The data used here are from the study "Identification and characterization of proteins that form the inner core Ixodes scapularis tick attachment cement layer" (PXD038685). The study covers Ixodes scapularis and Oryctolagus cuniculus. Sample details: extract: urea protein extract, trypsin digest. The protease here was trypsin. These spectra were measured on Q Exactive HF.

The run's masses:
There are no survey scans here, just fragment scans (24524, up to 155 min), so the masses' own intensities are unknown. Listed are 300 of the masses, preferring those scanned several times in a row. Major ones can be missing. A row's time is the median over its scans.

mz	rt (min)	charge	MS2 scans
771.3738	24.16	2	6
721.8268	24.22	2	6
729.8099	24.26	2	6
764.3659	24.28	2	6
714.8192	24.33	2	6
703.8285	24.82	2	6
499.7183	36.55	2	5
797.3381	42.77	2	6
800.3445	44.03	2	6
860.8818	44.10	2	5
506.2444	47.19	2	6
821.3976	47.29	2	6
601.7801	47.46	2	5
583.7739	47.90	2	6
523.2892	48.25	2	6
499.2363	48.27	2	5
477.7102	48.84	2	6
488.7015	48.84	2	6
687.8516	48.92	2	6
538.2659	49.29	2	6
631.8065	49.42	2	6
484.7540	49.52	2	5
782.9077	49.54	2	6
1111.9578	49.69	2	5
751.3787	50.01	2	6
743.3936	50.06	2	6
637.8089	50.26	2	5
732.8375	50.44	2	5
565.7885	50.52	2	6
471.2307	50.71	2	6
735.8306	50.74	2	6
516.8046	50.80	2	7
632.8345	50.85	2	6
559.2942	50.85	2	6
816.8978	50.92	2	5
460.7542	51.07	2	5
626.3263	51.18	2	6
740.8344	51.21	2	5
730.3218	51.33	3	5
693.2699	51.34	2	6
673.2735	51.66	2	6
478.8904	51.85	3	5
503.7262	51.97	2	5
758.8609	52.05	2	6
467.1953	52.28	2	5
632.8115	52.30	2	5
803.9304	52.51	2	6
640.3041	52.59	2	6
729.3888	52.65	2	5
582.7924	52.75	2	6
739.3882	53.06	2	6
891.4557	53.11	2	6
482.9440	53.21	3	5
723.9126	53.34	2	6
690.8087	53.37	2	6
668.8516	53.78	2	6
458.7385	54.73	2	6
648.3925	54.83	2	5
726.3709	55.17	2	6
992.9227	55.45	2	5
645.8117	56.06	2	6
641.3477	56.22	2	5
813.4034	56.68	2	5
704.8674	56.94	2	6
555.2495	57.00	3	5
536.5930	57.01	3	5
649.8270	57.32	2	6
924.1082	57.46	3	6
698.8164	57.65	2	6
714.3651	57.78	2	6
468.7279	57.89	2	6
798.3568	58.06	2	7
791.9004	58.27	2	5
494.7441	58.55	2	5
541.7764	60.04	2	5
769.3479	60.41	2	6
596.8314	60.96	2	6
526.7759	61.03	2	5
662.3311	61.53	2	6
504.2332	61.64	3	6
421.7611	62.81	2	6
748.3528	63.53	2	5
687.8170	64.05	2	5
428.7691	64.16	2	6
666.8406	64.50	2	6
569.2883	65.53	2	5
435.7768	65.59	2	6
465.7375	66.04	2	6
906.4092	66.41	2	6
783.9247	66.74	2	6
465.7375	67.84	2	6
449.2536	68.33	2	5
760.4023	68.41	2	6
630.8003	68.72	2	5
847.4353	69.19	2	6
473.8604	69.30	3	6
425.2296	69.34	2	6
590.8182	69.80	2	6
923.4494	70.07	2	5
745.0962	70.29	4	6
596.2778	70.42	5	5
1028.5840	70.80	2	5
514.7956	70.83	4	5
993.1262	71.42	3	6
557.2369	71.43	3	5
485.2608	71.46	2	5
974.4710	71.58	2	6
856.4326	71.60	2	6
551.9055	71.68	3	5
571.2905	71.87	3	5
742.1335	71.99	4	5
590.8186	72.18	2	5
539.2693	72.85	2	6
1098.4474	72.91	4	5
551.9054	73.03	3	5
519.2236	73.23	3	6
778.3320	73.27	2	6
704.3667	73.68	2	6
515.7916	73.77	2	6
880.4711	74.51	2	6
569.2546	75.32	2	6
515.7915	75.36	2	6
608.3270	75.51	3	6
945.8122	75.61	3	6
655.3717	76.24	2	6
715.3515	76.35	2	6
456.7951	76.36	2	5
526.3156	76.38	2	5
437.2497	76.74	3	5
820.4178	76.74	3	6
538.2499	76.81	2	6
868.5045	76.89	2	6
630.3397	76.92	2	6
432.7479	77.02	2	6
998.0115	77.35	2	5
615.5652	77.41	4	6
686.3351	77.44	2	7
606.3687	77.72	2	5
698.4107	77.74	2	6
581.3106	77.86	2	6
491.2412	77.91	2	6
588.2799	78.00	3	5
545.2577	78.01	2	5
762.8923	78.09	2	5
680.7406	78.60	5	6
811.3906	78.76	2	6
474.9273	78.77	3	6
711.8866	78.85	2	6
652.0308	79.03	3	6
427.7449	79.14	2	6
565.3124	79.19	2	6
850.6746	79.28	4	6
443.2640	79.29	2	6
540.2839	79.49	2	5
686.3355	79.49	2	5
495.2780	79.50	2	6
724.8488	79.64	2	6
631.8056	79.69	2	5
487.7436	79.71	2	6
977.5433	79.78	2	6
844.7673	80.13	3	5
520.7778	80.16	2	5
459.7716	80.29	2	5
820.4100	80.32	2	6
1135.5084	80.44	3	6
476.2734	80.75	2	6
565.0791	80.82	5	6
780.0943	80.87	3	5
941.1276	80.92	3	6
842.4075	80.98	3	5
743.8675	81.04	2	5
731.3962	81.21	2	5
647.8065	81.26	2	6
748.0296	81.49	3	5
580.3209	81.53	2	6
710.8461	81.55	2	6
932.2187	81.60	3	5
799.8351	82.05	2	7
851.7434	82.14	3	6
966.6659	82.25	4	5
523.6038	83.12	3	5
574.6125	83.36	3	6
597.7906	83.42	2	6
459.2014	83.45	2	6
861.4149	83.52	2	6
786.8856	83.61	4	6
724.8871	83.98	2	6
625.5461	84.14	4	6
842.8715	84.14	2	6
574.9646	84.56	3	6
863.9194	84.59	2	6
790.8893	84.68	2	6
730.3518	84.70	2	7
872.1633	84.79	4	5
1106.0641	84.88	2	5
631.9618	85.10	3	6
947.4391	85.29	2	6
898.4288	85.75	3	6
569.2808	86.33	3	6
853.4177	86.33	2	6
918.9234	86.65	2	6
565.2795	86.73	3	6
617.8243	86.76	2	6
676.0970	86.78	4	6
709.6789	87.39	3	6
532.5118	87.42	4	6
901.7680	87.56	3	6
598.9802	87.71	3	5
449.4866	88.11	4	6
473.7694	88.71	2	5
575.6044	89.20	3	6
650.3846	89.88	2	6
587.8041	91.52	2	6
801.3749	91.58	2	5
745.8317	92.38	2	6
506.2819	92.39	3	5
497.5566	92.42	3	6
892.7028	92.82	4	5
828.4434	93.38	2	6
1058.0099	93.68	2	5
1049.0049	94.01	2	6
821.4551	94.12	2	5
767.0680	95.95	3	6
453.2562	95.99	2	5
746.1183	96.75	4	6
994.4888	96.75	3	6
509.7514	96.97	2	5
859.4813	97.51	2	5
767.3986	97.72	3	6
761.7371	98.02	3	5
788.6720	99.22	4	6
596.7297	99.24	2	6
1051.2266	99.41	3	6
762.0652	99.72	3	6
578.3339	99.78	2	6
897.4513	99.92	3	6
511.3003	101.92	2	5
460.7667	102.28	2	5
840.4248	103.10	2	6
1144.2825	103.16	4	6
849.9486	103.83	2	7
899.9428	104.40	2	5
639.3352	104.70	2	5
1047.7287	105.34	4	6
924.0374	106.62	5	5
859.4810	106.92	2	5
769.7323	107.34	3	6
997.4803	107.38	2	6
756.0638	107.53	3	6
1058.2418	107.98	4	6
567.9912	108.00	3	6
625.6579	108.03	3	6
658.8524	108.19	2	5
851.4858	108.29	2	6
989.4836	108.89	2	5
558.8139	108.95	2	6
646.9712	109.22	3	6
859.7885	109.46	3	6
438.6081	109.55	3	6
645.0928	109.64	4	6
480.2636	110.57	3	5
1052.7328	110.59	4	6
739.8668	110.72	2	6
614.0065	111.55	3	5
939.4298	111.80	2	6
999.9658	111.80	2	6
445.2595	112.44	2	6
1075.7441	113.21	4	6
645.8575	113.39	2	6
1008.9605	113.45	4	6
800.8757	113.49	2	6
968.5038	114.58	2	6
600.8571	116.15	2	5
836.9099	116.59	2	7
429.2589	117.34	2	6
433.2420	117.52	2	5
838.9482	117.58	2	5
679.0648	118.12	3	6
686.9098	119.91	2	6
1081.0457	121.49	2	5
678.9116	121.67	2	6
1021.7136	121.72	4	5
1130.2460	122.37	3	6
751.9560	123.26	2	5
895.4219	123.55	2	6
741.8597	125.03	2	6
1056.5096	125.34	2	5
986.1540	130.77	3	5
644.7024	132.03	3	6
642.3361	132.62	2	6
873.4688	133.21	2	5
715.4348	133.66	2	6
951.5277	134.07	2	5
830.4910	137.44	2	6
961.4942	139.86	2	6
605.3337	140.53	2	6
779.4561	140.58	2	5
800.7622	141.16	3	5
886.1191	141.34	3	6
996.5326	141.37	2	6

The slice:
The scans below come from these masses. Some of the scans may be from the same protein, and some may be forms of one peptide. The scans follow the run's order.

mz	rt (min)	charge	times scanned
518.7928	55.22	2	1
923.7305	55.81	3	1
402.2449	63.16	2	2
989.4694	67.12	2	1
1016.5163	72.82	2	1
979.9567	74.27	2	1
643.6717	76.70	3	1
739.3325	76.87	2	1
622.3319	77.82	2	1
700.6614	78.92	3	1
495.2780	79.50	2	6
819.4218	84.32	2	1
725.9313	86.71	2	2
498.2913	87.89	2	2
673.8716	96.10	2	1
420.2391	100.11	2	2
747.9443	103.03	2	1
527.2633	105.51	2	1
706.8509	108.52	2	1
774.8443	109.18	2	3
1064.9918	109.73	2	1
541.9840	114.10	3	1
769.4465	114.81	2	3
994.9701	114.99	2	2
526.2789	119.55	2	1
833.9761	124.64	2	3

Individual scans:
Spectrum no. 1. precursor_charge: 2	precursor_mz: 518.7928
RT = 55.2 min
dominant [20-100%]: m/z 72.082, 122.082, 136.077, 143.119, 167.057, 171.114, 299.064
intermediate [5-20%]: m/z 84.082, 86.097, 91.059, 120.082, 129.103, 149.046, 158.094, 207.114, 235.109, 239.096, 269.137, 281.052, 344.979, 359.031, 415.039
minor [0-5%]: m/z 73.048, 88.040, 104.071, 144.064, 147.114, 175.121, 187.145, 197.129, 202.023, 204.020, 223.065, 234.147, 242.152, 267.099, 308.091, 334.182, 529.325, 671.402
What each peak is: none
Candidate: unassigned

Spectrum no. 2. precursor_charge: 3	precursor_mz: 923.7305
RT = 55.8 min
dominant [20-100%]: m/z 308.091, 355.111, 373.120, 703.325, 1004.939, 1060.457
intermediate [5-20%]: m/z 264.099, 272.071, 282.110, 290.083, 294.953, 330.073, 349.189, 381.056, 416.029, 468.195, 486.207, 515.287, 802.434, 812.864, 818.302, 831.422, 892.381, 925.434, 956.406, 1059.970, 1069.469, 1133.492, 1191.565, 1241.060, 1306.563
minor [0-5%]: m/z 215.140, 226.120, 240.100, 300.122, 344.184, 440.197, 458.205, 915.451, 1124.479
What each peak is: [(1004.939, "y17++"), (703.325, "y6"), (373.120, "b3-H2O"), (1060.457, "y18-NH3++"), (831.422, "y7"), (1059.970, "y18-H2O++"), (486.207, "b4-H2O"), (1191.565, "y10"), (892.381, "y15++"), (290.083, "b2"), (1133.492, "y19++"), (272.071, "b2-H2O"), (956.406, "y16++"), (226.120, "internal-QP"), (1124.479, "y19-H2O++"), (215.140, "internal-TL"), (344.184, "internal-TLE")]
Candidate: EC[+57.0215]TLEQPQC[+57.0215]TSEDC[+57.0215]SLKPSC[+57.0215]SPR [0.90]
From: Secreted protein, putative (8040439, B7QFE2)

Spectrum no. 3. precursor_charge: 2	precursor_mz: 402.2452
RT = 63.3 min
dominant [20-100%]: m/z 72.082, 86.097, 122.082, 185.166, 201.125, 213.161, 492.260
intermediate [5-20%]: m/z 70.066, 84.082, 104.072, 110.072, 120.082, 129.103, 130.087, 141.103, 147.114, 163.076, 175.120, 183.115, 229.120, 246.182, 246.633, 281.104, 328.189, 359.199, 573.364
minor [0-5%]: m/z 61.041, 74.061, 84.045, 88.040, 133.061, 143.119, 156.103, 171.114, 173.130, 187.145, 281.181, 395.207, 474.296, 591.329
What each peak is: [(86.097, "imm(L/I)"), (72.082, "imm(V)"), (213.161, "b2"), (185.166, "a2"), (492.260, "y4"), (246.633, "y4++"), (70.066, "imm(P)"), (175.120, "y1"), (591.329, "y5"), (395.207, "y3")]
Candidate: VLVPYGR [0.98]
From: Putative ml domain protein (A0A4D5S511)

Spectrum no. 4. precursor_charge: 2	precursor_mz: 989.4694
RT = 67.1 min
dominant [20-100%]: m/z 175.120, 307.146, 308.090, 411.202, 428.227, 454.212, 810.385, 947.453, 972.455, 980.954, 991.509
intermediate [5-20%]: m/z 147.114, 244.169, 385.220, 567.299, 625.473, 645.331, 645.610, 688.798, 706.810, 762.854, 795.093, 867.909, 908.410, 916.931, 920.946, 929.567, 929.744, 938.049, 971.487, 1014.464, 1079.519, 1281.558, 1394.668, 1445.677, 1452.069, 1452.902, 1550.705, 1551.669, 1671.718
What each peak is: none
Candidate: not identified

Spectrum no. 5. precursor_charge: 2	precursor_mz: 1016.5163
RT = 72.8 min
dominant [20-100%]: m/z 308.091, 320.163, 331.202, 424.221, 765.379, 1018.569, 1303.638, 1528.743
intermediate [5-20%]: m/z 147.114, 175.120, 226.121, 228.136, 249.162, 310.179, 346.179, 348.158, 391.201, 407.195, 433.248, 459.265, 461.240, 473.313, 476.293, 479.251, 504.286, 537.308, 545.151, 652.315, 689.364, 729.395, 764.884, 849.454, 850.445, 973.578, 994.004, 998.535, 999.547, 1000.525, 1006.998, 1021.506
What each peak is: [(1528.743, "y17"), (1303.638, "y14"), (320.163, "b3"), (765.379, "y17++ 13C"), (331.202, "y3"), (652.315, "y14++"), (476.293, "a5"), (764.884, "y17++"), (461.240, "y4-NH3"), (1021.506, "y11"), (433.248, "b4"), (226.121, "internal-APG"), (504.286, "b5"), (729.395, "b8"), (147.114, "y1")]
Candidate: GVYLAPGAPGQGPTGSGSFPSK [0.90]
From: Alpha-1 collagen type III, putative (IscW_ISCW012439, B7QAA1)

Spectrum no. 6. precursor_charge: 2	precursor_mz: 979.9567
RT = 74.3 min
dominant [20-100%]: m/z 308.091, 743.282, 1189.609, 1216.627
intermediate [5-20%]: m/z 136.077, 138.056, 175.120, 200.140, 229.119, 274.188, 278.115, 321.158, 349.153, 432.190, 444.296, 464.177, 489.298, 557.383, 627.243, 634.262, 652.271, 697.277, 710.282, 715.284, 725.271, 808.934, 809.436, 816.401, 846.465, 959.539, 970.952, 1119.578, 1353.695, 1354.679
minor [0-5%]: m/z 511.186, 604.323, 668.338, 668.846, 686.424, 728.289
What each peak is: [(1216.627, "y10"), (743.282, "b7"), (970.952, "prec-H2O++"), (175.120, "y1"), (725.271, "b7-H2O"), (715.284, "a7"), (1353.695, "y11"), (846.465, "y7"), (1119.578, "y9"), (557.383, "y5"), (444.296, "y4"), (959.539, "y8"), (274.188, "y2"), (668.846, "y11-NH3++"), (668.338, "y11-H2O++"), (686.424, "y6")]
Candidate: EASTGC[+57.0215]HPC[+57.0215]LC[+57.0215]EIAVVR [0.99]
From: Secreted protein, putative (8040439, B7QFE2)

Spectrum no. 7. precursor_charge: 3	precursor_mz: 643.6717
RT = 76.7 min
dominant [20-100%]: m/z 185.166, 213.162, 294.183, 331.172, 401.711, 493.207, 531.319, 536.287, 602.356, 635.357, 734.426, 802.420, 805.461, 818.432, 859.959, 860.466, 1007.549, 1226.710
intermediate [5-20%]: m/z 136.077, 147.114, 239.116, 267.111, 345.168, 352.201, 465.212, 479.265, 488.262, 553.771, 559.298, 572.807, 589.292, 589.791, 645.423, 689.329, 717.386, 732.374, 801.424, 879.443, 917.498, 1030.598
What each peak is: [(635.357, "y6"), (536.287, "y5"), (734.426, "y7"), (805.461, "y8"), (294.183, "y2"), (147.114, "y1"), (553.771, "b11-H2O++"), (479.265, "y4"), (352.201, "b3"), (879.443, "b8"), (732.374, "b7"), (589.791, "b12-H2O++ 13C"), (589.292, "b12-H2O++")]
Candidate: LTHPAPDFSGTAVVGGQFK [0.99]
From: thioredoxin-dependent peroxiredoxin (IscW_ISCW010532, B7Q8W6)

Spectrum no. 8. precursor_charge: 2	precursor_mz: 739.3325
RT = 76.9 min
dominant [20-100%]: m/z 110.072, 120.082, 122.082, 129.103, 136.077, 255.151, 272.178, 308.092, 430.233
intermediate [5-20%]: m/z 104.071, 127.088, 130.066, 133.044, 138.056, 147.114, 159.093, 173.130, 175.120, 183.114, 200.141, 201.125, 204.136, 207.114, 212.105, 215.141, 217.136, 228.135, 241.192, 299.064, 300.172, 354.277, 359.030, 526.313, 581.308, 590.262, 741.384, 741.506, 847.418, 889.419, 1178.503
What each peak is: [(129.103, "y1-H2O"), (272.178, "a2"), (430.233, "y4"), (147.114, "y1"), (889.419, "y8"), (159.093, "imm(W)"), (204.136, "y2"), (590.262, "y5"), (133.044, "imm(C(cam))"), (300.172, "b2")]
Candidate: WLC[+57.0215]EGLEC[+57.0215]PEGK [0.95]
From: Secreted protein, putative (8040439, B7QFE2)

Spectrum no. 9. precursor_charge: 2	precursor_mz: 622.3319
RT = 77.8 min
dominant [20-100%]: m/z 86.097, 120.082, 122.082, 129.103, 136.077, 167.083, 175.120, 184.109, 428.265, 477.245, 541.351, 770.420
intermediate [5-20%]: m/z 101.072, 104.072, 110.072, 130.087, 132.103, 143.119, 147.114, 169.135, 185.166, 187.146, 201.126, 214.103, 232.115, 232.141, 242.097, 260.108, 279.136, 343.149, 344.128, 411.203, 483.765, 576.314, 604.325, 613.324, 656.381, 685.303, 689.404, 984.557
What each peak is: [(86.097, "imm(L/I)"), (428.265, "y4"), (541.351, "y5"), (770.420, "y7"), (175.120, "y1"), (613.324, "prec-H2O++"), (984.557, "y9"), (232.115, "a2"), (242.097, "b2-H2O"), (232.141, "y2"), (656.381, "y6"), (344.128, "b3-NH3"), (260.108, "b2"), (101.072, "a1"), (685.303, "b6-H2O"), (343.149, "b3-H2O")]
Candidate: QMTINDLPVGR [0.99]
From: thioredoxin-dependent peroxiredoxin (IscW_ISCW010532, B7Q8W6)

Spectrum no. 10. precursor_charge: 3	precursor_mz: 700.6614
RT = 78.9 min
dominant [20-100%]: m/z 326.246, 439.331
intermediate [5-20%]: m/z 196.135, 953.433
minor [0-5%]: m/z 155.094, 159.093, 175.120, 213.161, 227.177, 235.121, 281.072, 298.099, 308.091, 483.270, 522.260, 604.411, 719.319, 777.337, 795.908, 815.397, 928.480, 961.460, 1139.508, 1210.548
What each peak is: [(953.433, "y8"), (719.319, "y6"), (298.099, "b2"), (175.120, "y1"), (777.337, "b7"), (159.093, "imm(W)"), (795.908, "y14++"), (1210.548, "y10"), (1139.508, "y9"), (961.460, "b9")]
Candidate: HC[+57.0215]PDPGLIAWPHPTAC[+57.0215]DR [0.90]
From: Peritrophin A, putative (IscW_ISCW013029, B7QE81)

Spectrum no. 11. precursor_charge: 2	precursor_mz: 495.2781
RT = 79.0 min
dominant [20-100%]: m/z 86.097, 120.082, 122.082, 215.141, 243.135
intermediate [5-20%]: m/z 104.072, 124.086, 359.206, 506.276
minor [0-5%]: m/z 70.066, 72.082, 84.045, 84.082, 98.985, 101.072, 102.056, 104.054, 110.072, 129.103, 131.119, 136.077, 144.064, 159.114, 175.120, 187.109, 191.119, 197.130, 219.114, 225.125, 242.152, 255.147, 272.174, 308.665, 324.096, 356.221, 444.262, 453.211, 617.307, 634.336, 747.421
What each peak is: [(86.097, "imm(L/I)"), (120.082, "imm(F)"), (243.135, "b2"), (215.141, "a2"), (506.276, "y4"), (359.206, "y3"), (242.152, "internal-LQ"), (747.421, "y6"), (634.336, "y5"), (272.174, "y2"), (175.120, "y1"), (70.066, "imm(P)"), (225.125, "b2-H2O"), (102.056, "imm(E)"), (308.665, "y5-H2O++"), (84.045, "imm(E-H2O)"), (617.307, "y5-NH3"), (101.072, "imm(Q)"), (356.221, "b3"), (255.147, "y2-NH3")]
Candidate: LELQFSPR [0.99]
From: Putative ml domain protein (A0A4D5S511)

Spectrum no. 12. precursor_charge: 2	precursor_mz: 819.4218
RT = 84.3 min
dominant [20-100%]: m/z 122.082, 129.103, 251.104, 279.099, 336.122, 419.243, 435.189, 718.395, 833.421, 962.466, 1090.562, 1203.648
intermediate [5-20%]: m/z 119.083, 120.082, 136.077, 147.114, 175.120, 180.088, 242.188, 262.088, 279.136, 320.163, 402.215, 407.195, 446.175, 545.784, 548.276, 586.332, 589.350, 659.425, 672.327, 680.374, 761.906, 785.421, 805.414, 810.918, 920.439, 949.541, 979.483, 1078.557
What each peak is: [(336.122, "b3"), (962.466, "y8"), (419.243, "y3"), (1090.562, "y9"), (1203.648, "y10"), (718.395, "y6"), (251.104, "a2"), (833.421, "y7"), (435.189, "b4"), (279.099, "b2"), (589.350, "y5"), (407.195, "a4"), (175.120, "y1"), (136.077, "imm(Y)"), (761.906, "y13++"), (402.215, "y3-NH3"), (545.784, "y9++"), (242.188, "internal-LK"), (120.082, "imm(F)"), (680.374, "y12++"), (805.414, "b7"), (920.439, "b8"), (320.163, "internal-YGV"), (548.276, "b5")]
Candidate: DYGVLKEDEGIPFR [0.99]
From: thioredoxin-dependent peroxiredoxin (IscW_ISCW010532, B7Q8W6)

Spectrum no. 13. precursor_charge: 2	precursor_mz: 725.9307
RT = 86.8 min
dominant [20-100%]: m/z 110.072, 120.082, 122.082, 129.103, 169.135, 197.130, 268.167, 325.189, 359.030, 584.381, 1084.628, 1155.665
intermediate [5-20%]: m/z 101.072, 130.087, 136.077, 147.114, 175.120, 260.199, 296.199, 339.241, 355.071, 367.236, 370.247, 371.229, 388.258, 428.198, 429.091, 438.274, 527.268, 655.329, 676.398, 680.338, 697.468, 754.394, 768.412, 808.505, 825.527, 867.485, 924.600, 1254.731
What each peak is: [(584.381, "y5"), (197.130, "b2"), (169.135, "a2"), (1155.665, "y10"), (325.189, "internal-PVQ"), (268.167, "internal-PVA"), (129.103, "y1-H2O"), (1084.628, "y9"), (825.527, "y7"), (924.600, "y8"), (867.485, "b8"), (676.398, "y12++"), (367.236, "b4"), (147.114, "y1"), (527.268, "b5"), (697.468, "y6"), (808.505, "y7-NH3"), (296.199, "b3"), (1254.731, "y11"), (428.198, "internal-PVAC[+57.0215]"), (130.087, "y1-NH3"), (655.329, "internal-PVAC[+57.0215]VQ"), (101.072, "imm(Q)"), (438.274, "internal-VQIP"), (371.229, "y3-NH3"), (754.394, "b7"), (260.199, "y2"), (339.241, "a4"), (370.247, "y3-H2O"), (388.258, "y3")]
Candidate: VPVAC[+57.0215]VQIPVQIK [0.99]
From: Putative ml domain protein (A0A4D5S511)

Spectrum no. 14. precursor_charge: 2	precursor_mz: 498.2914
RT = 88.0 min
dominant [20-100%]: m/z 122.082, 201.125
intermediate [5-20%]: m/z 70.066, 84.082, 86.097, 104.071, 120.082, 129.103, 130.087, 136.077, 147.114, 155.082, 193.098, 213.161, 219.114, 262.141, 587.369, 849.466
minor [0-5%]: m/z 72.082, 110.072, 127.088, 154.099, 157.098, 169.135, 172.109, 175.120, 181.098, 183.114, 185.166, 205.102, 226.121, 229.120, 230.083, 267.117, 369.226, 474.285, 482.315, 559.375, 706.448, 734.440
What each peak is: [(86.097, "imm(L/I)"), (120.082, "imm(F)"), (84.082, "imm(K-NH3)"), (147.114, "y1"), (129.103, "y1-H2O"), (130.087, "y1-NH3"), (262.141, "y2"), (849.466, "b7"), (587.369, "b5"), (734.440, "b6"), (559.375, "a5"), (474.285, "b4"), (706.448, "a6")]
Candidate: RIFGLFDK [0.98]
From: Putative ml domain protein (A0A4D5S511)

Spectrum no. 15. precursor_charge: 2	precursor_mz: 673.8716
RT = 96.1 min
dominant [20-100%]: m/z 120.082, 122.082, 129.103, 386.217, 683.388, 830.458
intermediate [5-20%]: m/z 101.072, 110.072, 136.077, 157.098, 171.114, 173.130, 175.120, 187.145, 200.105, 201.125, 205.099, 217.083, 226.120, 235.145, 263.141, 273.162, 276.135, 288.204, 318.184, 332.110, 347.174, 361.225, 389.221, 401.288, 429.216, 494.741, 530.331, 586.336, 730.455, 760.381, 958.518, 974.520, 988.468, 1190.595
What each peak is: [(683.388, "y6"), (120.082, "imm(F)"), (830.458, "y7"), (386.217, "y3"), (175.120, "y1"), (318.184, "b3"), (958.518, "y8"), (276.135, "internal-QF"), (361.225, "a4"), (201.125, "internal-SL"), (205.099, "internal-GF"), (347.174, "internal-FAQ"), (200.105, "internal-AQ"), (389.221, "b4"), (101.072, "imm(Q)"), (586.336, "y5"), (173.130, "internal-SL-CO"), (171.114, "b2")]
Candidate: LGFAQFPSLPNR [0.99]
From: Putative aminopeptidase (A0A4D5RLJ2)

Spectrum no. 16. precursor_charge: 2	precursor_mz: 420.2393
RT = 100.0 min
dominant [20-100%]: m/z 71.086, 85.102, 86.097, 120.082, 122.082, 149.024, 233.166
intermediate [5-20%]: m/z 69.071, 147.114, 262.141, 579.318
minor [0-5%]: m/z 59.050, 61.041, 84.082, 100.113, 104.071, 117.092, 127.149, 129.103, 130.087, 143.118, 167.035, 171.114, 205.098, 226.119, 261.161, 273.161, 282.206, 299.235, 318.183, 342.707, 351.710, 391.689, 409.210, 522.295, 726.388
Against scan 14, the neutral mass is about 156.10 Da lighter. The peaks in common include that scan's y1 and y2. Shifted by that mass: scan 14's b4 to 318.183 (b3 here).
What each peak is: [(86.097, "imm(L/I)"), (120.082, "imm(F)"), (233.166, "a2"), (579.318, "y5"), (262.141, "y2"), (147.114, "y1"), (409.210, "y3"), (261.161, "b2"), (318.183, "b3"), (129.103, "y1-H2O"), (130.087, "y1-NH3"), (84.082, "imm(K-NH3)"), (143.118, "internal-GL-CO"), (726.388, "y6"), (171.114, "internal-GL"), (205.098, "internal-FG"), (522.295, "y4")]
Candidate: IFGLFDK [0.99]
From: Putative ml domain protein (A0A4D5S511)

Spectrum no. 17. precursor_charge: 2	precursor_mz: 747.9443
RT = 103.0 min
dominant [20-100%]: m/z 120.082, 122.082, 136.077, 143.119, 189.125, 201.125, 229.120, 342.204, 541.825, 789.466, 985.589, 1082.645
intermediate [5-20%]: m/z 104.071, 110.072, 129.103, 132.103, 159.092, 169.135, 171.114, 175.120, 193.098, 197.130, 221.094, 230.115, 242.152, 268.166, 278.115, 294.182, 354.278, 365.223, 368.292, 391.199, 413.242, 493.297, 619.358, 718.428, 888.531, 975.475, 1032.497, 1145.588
What each peak is: [(541.825, "y10++"), (229.120, "b2"), (1082.645, "y10"), (342.204, "b3"), (789.466, "y7"), (985.589, "y9"), (143.119, "internal-VA-CO"), (120.082, "imm(F)"), (201.125, "a2"), (619.358, "y5"), (169.135, "internal-PV-CO"), (175.120, "y1"), (718.428, "y6"), (888.531, "y8"), (171.114, "internal-VA"), (197.130, "internal-PV"), (493.297, "y9++"), (268.166, "internal-PVA"), (294.182, "internal-PPV"), (413.242, "b4"), (365.223, "internal-APPV")]
Candidate: VELAPPVAVSPFIR [0.99]
From: ATP synthase F(0) complex subunit e, mitochondrial (8051509, Q4PM77)

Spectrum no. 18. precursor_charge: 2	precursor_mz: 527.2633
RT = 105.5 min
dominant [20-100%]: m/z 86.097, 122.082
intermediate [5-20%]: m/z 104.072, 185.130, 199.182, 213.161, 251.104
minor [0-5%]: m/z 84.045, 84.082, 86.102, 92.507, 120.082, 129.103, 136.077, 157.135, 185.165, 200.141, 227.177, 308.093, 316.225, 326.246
What each peak is: none
Candidate: unassigned

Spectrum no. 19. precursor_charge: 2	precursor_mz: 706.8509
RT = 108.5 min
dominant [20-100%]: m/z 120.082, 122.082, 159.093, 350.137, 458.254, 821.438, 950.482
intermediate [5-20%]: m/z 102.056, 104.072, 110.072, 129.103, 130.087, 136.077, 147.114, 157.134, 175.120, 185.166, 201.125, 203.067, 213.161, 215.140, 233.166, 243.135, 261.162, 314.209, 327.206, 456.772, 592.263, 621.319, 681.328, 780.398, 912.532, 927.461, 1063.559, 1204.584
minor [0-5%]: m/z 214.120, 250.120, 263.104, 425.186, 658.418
What each peak is: [(120.082, "imm(F)"), (350.137, "b3"), (458.254, "y3"), (159.093, "imm(W)"), (950.482, "y7"), (821.438, "y6"), (136.077, "imm(Y)"), (621.319, "y4"), (233.166, "internal-FL-CO"), (175.120, "y1"), (261.162, "internal-FL"), (203.067, "b2"), (243.135, "internal-LE"), (201.125, "internal-IS"), (102.056, "imm(E)"), (215.140, "internal-LE-CO"), (592.263, "b5"), (1063.559, "y8"), (263.104, "internal-DF")]
Candidate: SDFLEISYPWR [0.50]; SDFIEISYPWR [0.50]
Leucine and isoleucine cannot be told apart here.
From: Putative secreted protein (A0A4D5S0H1)

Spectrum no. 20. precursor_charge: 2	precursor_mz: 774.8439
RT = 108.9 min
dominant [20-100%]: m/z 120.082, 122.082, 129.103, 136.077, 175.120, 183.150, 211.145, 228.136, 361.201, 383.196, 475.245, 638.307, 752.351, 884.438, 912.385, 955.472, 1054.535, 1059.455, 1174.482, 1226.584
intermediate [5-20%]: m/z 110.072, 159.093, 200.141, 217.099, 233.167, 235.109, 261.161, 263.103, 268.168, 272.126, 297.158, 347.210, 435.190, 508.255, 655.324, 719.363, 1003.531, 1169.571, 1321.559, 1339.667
What each peak is: [(120.082, "imm(F)"), (912.385, "y6"), (228.136, "b3"), (175.120, "y1"), (752.351, "y5"), (475.245, "y3"), (136.077, "imm(Y)"), (1059.455, "y7"), (1174.482, "y8"), (638.307, "y4"), (361.201, "y2"), (200.141, "a3"), (233.167, "internal-IF-CO"), (263.103, "internal-FD"), (235.109, "internal-FD-CO"), (261.161, "internal-IF"), (1321.559, "y9"), (159.093, "imm(W)")]
Candidate: GGIFDFC[+57.0215]NYNWR [0.99]
From: Peritrophin A, putative (IscW_ISCW013029, B7QE81)

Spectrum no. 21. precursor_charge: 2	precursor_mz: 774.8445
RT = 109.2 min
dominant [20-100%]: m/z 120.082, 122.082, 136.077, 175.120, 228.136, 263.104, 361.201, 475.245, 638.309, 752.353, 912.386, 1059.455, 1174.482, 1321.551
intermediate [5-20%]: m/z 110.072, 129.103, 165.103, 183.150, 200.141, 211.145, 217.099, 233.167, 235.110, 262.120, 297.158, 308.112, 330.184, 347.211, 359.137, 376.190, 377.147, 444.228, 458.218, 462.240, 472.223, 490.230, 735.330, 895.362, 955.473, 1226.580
Same precursor as scan 20 and at about the same time. The peaks in common include scan 20's y2, y3, y4, y5, y6, y7, y8 and y9.
What each peak is: [(912.386, "y6"), (120.082, "imm(F)"), (1059.455, "y7"), (228.136, "b3"), (752.353, "y5"), (1174.482, "y8"), (475.245, "y3"), (638.309, "y4"), (361.201, "y2"), (175.120, "y1"), (1321.551, "y9"), (263.104, "internal-FD"), (136.077, "imm(Y)"), (200.141, "a3"), (235.110, "internal-FD-CO"), (462.240, "a5"), (458.218, "y3-NH3"), (472.223, "b5-H2O"), (735.330, "y5-NH3"), (895.362, "y6-NH3"), (490.230, "b5"), (376.190, "internal-IFD")]
Candidate: GGIFDFC[+57.0215]NYNWR [0.99]
From: Peritrophin A, putative (IscW_ISCW013029, B7QE81)

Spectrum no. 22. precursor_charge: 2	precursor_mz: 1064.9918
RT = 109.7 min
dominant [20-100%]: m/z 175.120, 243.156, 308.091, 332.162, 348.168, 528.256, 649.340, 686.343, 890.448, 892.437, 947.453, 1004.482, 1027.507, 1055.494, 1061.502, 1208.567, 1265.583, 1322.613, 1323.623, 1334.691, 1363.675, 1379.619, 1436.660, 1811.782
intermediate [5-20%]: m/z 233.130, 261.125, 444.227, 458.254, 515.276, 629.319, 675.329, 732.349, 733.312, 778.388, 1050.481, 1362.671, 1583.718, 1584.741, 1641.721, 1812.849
What each peak is: [(686.343, "y6-H2O")]
Candidate: QFRAEMEDLMSSKDDVGK[+43.0058] [0.20]; GKGGC[+57.0215]GGPNGGGSGGDPWASLQR [0.15]; [+43.0058]-QFRAEMEDLMSSKDDVGK [0.10]
From: Myosin-9 (MYH9, G1SL68, Oryctolagus cuniculus), if the peptide is right

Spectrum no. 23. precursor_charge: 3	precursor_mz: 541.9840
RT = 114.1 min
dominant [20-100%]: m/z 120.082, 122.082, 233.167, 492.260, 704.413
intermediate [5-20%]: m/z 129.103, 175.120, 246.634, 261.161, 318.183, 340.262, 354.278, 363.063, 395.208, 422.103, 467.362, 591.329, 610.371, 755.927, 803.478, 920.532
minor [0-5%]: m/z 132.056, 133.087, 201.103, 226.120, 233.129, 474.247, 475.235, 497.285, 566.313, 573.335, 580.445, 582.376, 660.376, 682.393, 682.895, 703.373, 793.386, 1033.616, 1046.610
Relative to scan 16, this peptide measures about 784.47 Da heavier. Recurring here: scan 16's b2 and b3. Shifted by that mass: that scan's y2 to 1046.610 (y9 here).
What each peak is: [(492.260, "y4"), (120.082, "imm(F)"), (704.413, "y6"), (233.167, "a2"), (803.478, "y7"), (591.329, "y5"), (246.634, "y4++"), (395.208, "y3"), (318.183, "b3"), (755.927, "y13++"), (920.532, "b8"), (175.120, "y1"), (261.161, "b2"), (475.235, "y4-NH3"), (682.895, "y12++ 13C"), (682.393, "y12++"), (1046.610, "y9"), (474.247, "y4-H2O"), (1033.616, "b9")]
Candidate: IFGLFDKVLVPYGR [0.99]
From: Putative ml domain protein (A0A4D5S511)

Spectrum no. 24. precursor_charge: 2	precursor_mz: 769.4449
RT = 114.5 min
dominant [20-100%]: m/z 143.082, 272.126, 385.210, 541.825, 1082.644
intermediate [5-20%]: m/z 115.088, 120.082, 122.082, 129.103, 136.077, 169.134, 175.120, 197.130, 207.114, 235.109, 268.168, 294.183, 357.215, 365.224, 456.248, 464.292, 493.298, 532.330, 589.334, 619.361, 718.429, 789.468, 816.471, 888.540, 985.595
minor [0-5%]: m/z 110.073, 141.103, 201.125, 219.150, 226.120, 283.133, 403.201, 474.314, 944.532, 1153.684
Relative to scan 17, this peptide measures about 43.00 Da heavier. Recurring here: scan 17's y5, y6, y7, y8, y9, y9++, y10 and y10++. Shifted by that mass: that scan's b2 to 272.126, b3 to 385.210, b4 to 456.248.
What each peak is: [(272.126, "b2"), (385.210, "b3"), (1082.644, "y10"), (541.825, "y10++"), (143.082, "b1"), (357.215, "a3"), (115.088, "a1"), (120.082, "imm(F)"), (789.468, "y7"), (619.361, "y5"), (985.595, "y9"), (456.248, "b4"), (175.120, "y1"), (718.429, "y6"), (169.134, "internal-PV-CO"), (294.183, "internal-PPV"), (365.224, "internal-APPV"), (268.168, "internal-PVA"), (197.130, "internal-PV"), (493.298, "y9++"), (532.330, "y4"), (888.540, "y8"), (464.292, "internal-PPVAV"), (1153.684, "y11")]
Candidate: [+43.0058]-VELAPPVAVSPFIR [0.85]
From: ATP synthase F(0) complex subunit e, mitochondrial (8051509, Q4PM77)

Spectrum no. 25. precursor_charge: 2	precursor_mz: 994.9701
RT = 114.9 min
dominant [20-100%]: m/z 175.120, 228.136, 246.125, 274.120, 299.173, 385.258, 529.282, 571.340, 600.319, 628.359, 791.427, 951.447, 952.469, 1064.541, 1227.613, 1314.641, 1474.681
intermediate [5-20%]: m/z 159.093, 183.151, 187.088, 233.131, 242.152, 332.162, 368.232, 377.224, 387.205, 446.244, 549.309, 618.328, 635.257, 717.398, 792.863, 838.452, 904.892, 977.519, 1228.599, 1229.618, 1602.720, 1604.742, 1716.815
What each peak is: [(385.258, "y3"), (274.120, "b2"), (951.447, "y7"), (246.125, "a2"), (628.359, "y5"), (1064.541, "y8"), (1474.681, "y11"), (791.427, "y6"), (1314.641, "y10"), (175.120, "y1"), (1227.613, "y9"), (571.340, "y4"), (1602.720, "y12"), (242.152, "internal-IQ"), (387.205, "b3"), (368.232, "y3-NH3"), (159.093, "imm(W)"), (792.863, "y12-H2O++")]
Candidate: SWIQC[+57.0215]SYLC[+57.0215]YGWPIR [0.75]

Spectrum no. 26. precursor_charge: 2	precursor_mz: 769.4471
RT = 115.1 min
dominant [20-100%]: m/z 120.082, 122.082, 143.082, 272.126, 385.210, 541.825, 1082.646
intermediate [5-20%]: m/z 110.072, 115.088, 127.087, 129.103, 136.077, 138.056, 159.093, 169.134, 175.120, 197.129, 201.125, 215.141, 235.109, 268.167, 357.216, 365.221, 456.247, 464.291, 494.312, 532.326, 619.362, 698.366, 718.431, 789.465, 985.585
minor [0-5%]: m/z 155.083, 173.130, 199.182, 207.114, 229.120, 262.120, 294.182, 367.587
The same precursor as scan 24. The peaks in common include scan 24's y1, y4, y5, y6, y7, y9, y10 and y10++.
What each peak is: [(272.126, "b2"), (385.210, "b3"), (1082.646, "y10"), (541.825, "y10++"), (143.082, "b1"), (120.082, "imm(F)"), (357.216, "a3"), (789.465, "y7"), (115.088, "a1"), (175.120, "y1"), (619.362, "y5"), (169.134, "internal-PV-CO"), (985.585, "y9"), (456.247, "b4"), (197.129, "internal-PV"), (718.431, "y6"), (365.221, "internal-APPV"), (464.291, "internal-PPVAV"), (268.167, "internal-PVA"), (532.326, "y4"), (294.182, "internal-PPV")]
Candidate: [+43.0058]-VELAPPVAVSPFIR [0.85]
From: ATP synthase F(0) complex subunit e, mitochondrial (8051509, Q4PM77)

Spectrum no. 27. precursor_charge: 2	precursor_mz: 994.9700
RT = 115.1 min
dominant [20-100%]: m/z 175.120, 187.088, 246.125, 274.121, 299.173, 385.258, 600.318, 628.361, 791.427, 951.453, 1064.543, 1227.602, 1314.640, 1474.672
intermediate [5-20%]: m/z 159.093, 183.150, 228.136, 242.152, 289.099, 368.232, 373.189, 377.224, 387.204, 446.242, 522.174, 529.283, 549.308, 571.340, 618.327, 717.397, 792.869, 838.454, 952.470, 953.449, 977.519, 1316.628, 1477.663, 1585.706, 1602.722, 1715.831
What each peak is: [(274.121, "b2"), (385.258, "y3"), (951.453, "y7"), (246.125, "a2"), (628.361, "y5"), (1064.543, "y8"), (1474.672, "y11"), (1314.640, "y10"), (791.427, "y6"), (175.120, "y1"), (1227.602, "y9"), (1602.722, "y12"), (571.340, "y4"), (242.152, "internal-IQ"), (387.204, "b3"), (368.232, "y3-NH3"), (1585.706, "y12-NH3"), (159.093, "imm(W)"), (792.869, "y12-H2O++"), (289.099, "internal-QC[+57.0215]")]
Candidate: SWIQC[+57.0215]SYLC[+57.0215]YGWPIR [0.75]

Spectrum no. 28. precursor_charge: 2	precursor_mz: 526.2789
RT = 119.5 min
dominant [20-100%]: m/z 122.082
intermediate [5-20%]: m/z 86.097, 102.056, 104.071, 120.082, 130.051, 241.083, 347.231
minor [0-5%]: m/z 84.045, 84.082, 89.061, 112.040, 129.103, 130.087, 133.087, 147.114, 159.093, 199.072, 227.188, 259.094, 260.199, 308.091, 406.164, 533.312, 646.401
What each peak is: [(86.097, "imm(L/I)"), (120.082, "imm(F)"), (102.056, "a1"), (130.051, "b1"), (241.083, "b2-H2O"), (347.231, "y3"), (159.093, "imm(W)"), (533.312, "y4"), (147.114, "y1"), (129.103, "y1-H2O"), (406.164, "b3"), (84.082, "imm(K-NH3)"), (259.094, "b2"), (84.045, "imm(E-H2O)"), (646.401, "y5"), (130.087, "y1-NH3"), (260.199, "y2")]
Candidate: [+42.0106]-SEFLWSLK [0.99]
From: Putative myotrophin (A0A4D5RAW9)

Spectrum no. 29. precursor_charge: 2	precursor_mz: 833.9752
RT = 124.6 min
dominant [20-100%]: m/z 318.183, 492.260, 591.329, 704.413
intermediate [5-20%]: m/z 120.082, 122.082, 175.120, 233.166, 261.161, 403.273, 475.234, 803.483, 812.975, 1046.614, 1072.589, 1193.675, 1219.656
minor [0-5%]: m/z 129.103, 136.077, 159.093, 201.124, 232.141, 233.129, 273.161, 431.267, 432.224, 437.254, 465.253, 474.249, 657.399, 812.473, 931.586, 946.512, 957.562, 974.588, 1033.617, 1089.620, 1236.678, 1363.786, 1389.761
Compared with scan 23, the neutral mass is about 43.01 Da heavier. Recurring here: that scan's b2, b3, y1, y4, y5, y6 and y7. Shifted by that mass: scan 23's y9 to 1089.620.
What each peak is: [(492.260, "y4"), (704.413, "y6"), (318.183, "b3"), (591.329, "y5"), (803.483, "y7"), (233.166, "a2"), (120.082, "imm(F)"), (261.161, "b2"), (1219.656, "y10-NH3"), (403.273, "a4"), (475.234, "y4-NH3"), (1072.589, "y9-NH3"), (175.120, "y1"), (474.249, "y4-H2O"), (974.588, "y8"), (1236.678, "y10"), (1089.620, "y9"), (136.077, "imm(Y)"), (957.562, "y8-NH3"), (232.141, "y2"), (946.512, "b8-NH3"), (465.253, "internal-FGLF"), (1389.761, "y12-NH3"), (431.267, "b4")]
Candidate: IFGLFDK[+43.0058]VLVPYGR [0.90]
From: Putative ml domain protein (A0A4D5S511)

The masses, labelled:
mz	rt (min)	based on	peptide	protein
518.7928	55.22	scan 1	no label	-
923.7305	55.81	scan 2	EC[+57.0215]TLEQPQC[+57.0215]TSEDC[+57.0215]SLKPSC[+57.0215]SPR	Secreted protein, putative (B7QFE2)
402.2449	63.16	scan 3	VLVPYGR	Putative ml domain protein (A0A4D5S511)
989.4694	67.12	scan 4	no label	-
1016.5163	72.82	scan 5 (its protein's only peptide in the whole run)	GVYLAPGAPGQGPTGSGSFPSK	Alpha-1 collagen type III, putative (B7QAA1) (rests on one peptide)
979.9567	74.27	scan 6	EASTGC[+57.0215]HPC[+57.0215]LC[+57.0215]EIAVVR	Secreted protein, putative (B7QFE2)
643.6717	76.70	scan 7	LTHPAPDFSGTAVVGGQFK	thioredoxin-dependent peroxiredoxin (B7Q8W6)
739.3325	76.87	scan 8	WLC[+57.0215]EGLEC[+57.0215]PEGK	Secreted protein, putative (B7QFE2)
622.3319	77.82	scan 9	QMTINDLPVGR	thioredoxin-dependent peroxiredoxin (B7Q8W6)
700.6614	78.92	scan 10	HC[+57.0215]PDPGLIAWPHPTAC[+57.0215]DR	Peritrophin A, putative (B7QE81)
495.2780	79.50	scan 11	LELQFSPR	Putative ml domain protein (A0A4D5S511)
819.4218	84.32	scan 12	DYGVLKEDEGIPFR	thioredoxin-dependent peroxiredoxin (B7Q8W6)
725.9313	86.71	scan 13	VPVAC[+57.0215]VQIPVQIK	Putative ml domain protein (A0A4D5S511)
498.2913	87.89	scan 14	RIFGLFDK	Putative ml domain protein (A0A4D5S511)
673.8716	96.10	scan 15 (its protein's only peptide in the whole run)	LGFAQFPSLPNR	Putative aminopeptidase (A0A4D5RLJ2) (rests on one peptide)
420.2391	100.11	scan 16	IFGLFDK	Putative ml domain protein (A0A4D5S511)
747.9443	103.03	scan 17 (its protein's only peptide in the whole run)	VELAPPVAVSPFIR	ATP synthase F(0) complex subunit e, mitochondrial (Q4PM77) (rests on one peptide)
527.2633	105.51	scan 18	no label	-
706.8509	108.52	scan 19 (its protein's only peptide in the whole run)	SDFLEISYPWR (I or L uncertain)	Putative secreted protein (A0A4D5S0H1) (rests on one peptide)
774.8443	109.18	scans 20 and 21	GGIFDFC[+57.0215]NYNWR	Peritrophin A, putative (B7QE81)
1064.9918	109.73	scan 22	QFRAEMEDLMSSKDDVGK[+43.0058] (only a guess)	MYH9, if the peptide is right
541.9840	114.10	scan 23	IFGLFDKVLVPYGR	Putative ml domain protein (A0A4D5S511)
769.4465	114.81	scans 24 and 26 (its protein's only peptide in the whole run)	[+43.0058]-VELAPPVAVSPFIR	ATP synthase F(0) complex subunit e, mitochondrial (Q4PM77) (rests on one peptide)
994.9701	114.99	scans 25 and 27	SWIQC[+57.0215]SYLC[+57.0215]YGWPIR (uncertain)	-
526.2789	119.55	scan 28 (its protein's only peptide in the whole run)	[+42.0106]-SEFLWSLK	Putative myotrophin (A0A4D5RAW9) (rests on one peptide)
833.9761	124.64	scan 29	IFGLFDK[+43.0058]VLVPYGR	Putative ml domain protein (A0A4D5S511)

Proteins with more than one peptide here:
- Scans 2, 6 and 8: 3 peptides of Secreted protein, putative (8040439, B7QFE2). These scans cover residues 38-72 and 91-107 of its 123 residues.
- Scans 3, 11, 13, 14, 16, 23 and 29: 6 peptides of Putative ml domain protein (A0A4D5S511). These scans cover residues 77-84, 93-107 and 168-180 of its 185 residues.
- Scans 7, 9 and 12: 3 peptides of thioredoxin-dependent peroxiredoxin (IscW_ISCW010532, B7Q8W6). These scans cover residues 32-50, 138-151 and 164-174 of its 221 residues.
- Scans 10, 20 and 21: 2 peptides of Peritrophin A, putative (IscW_ISCW013029, B7QE81). These scans cover residues 124-141 and 165-176 of its 324 residues.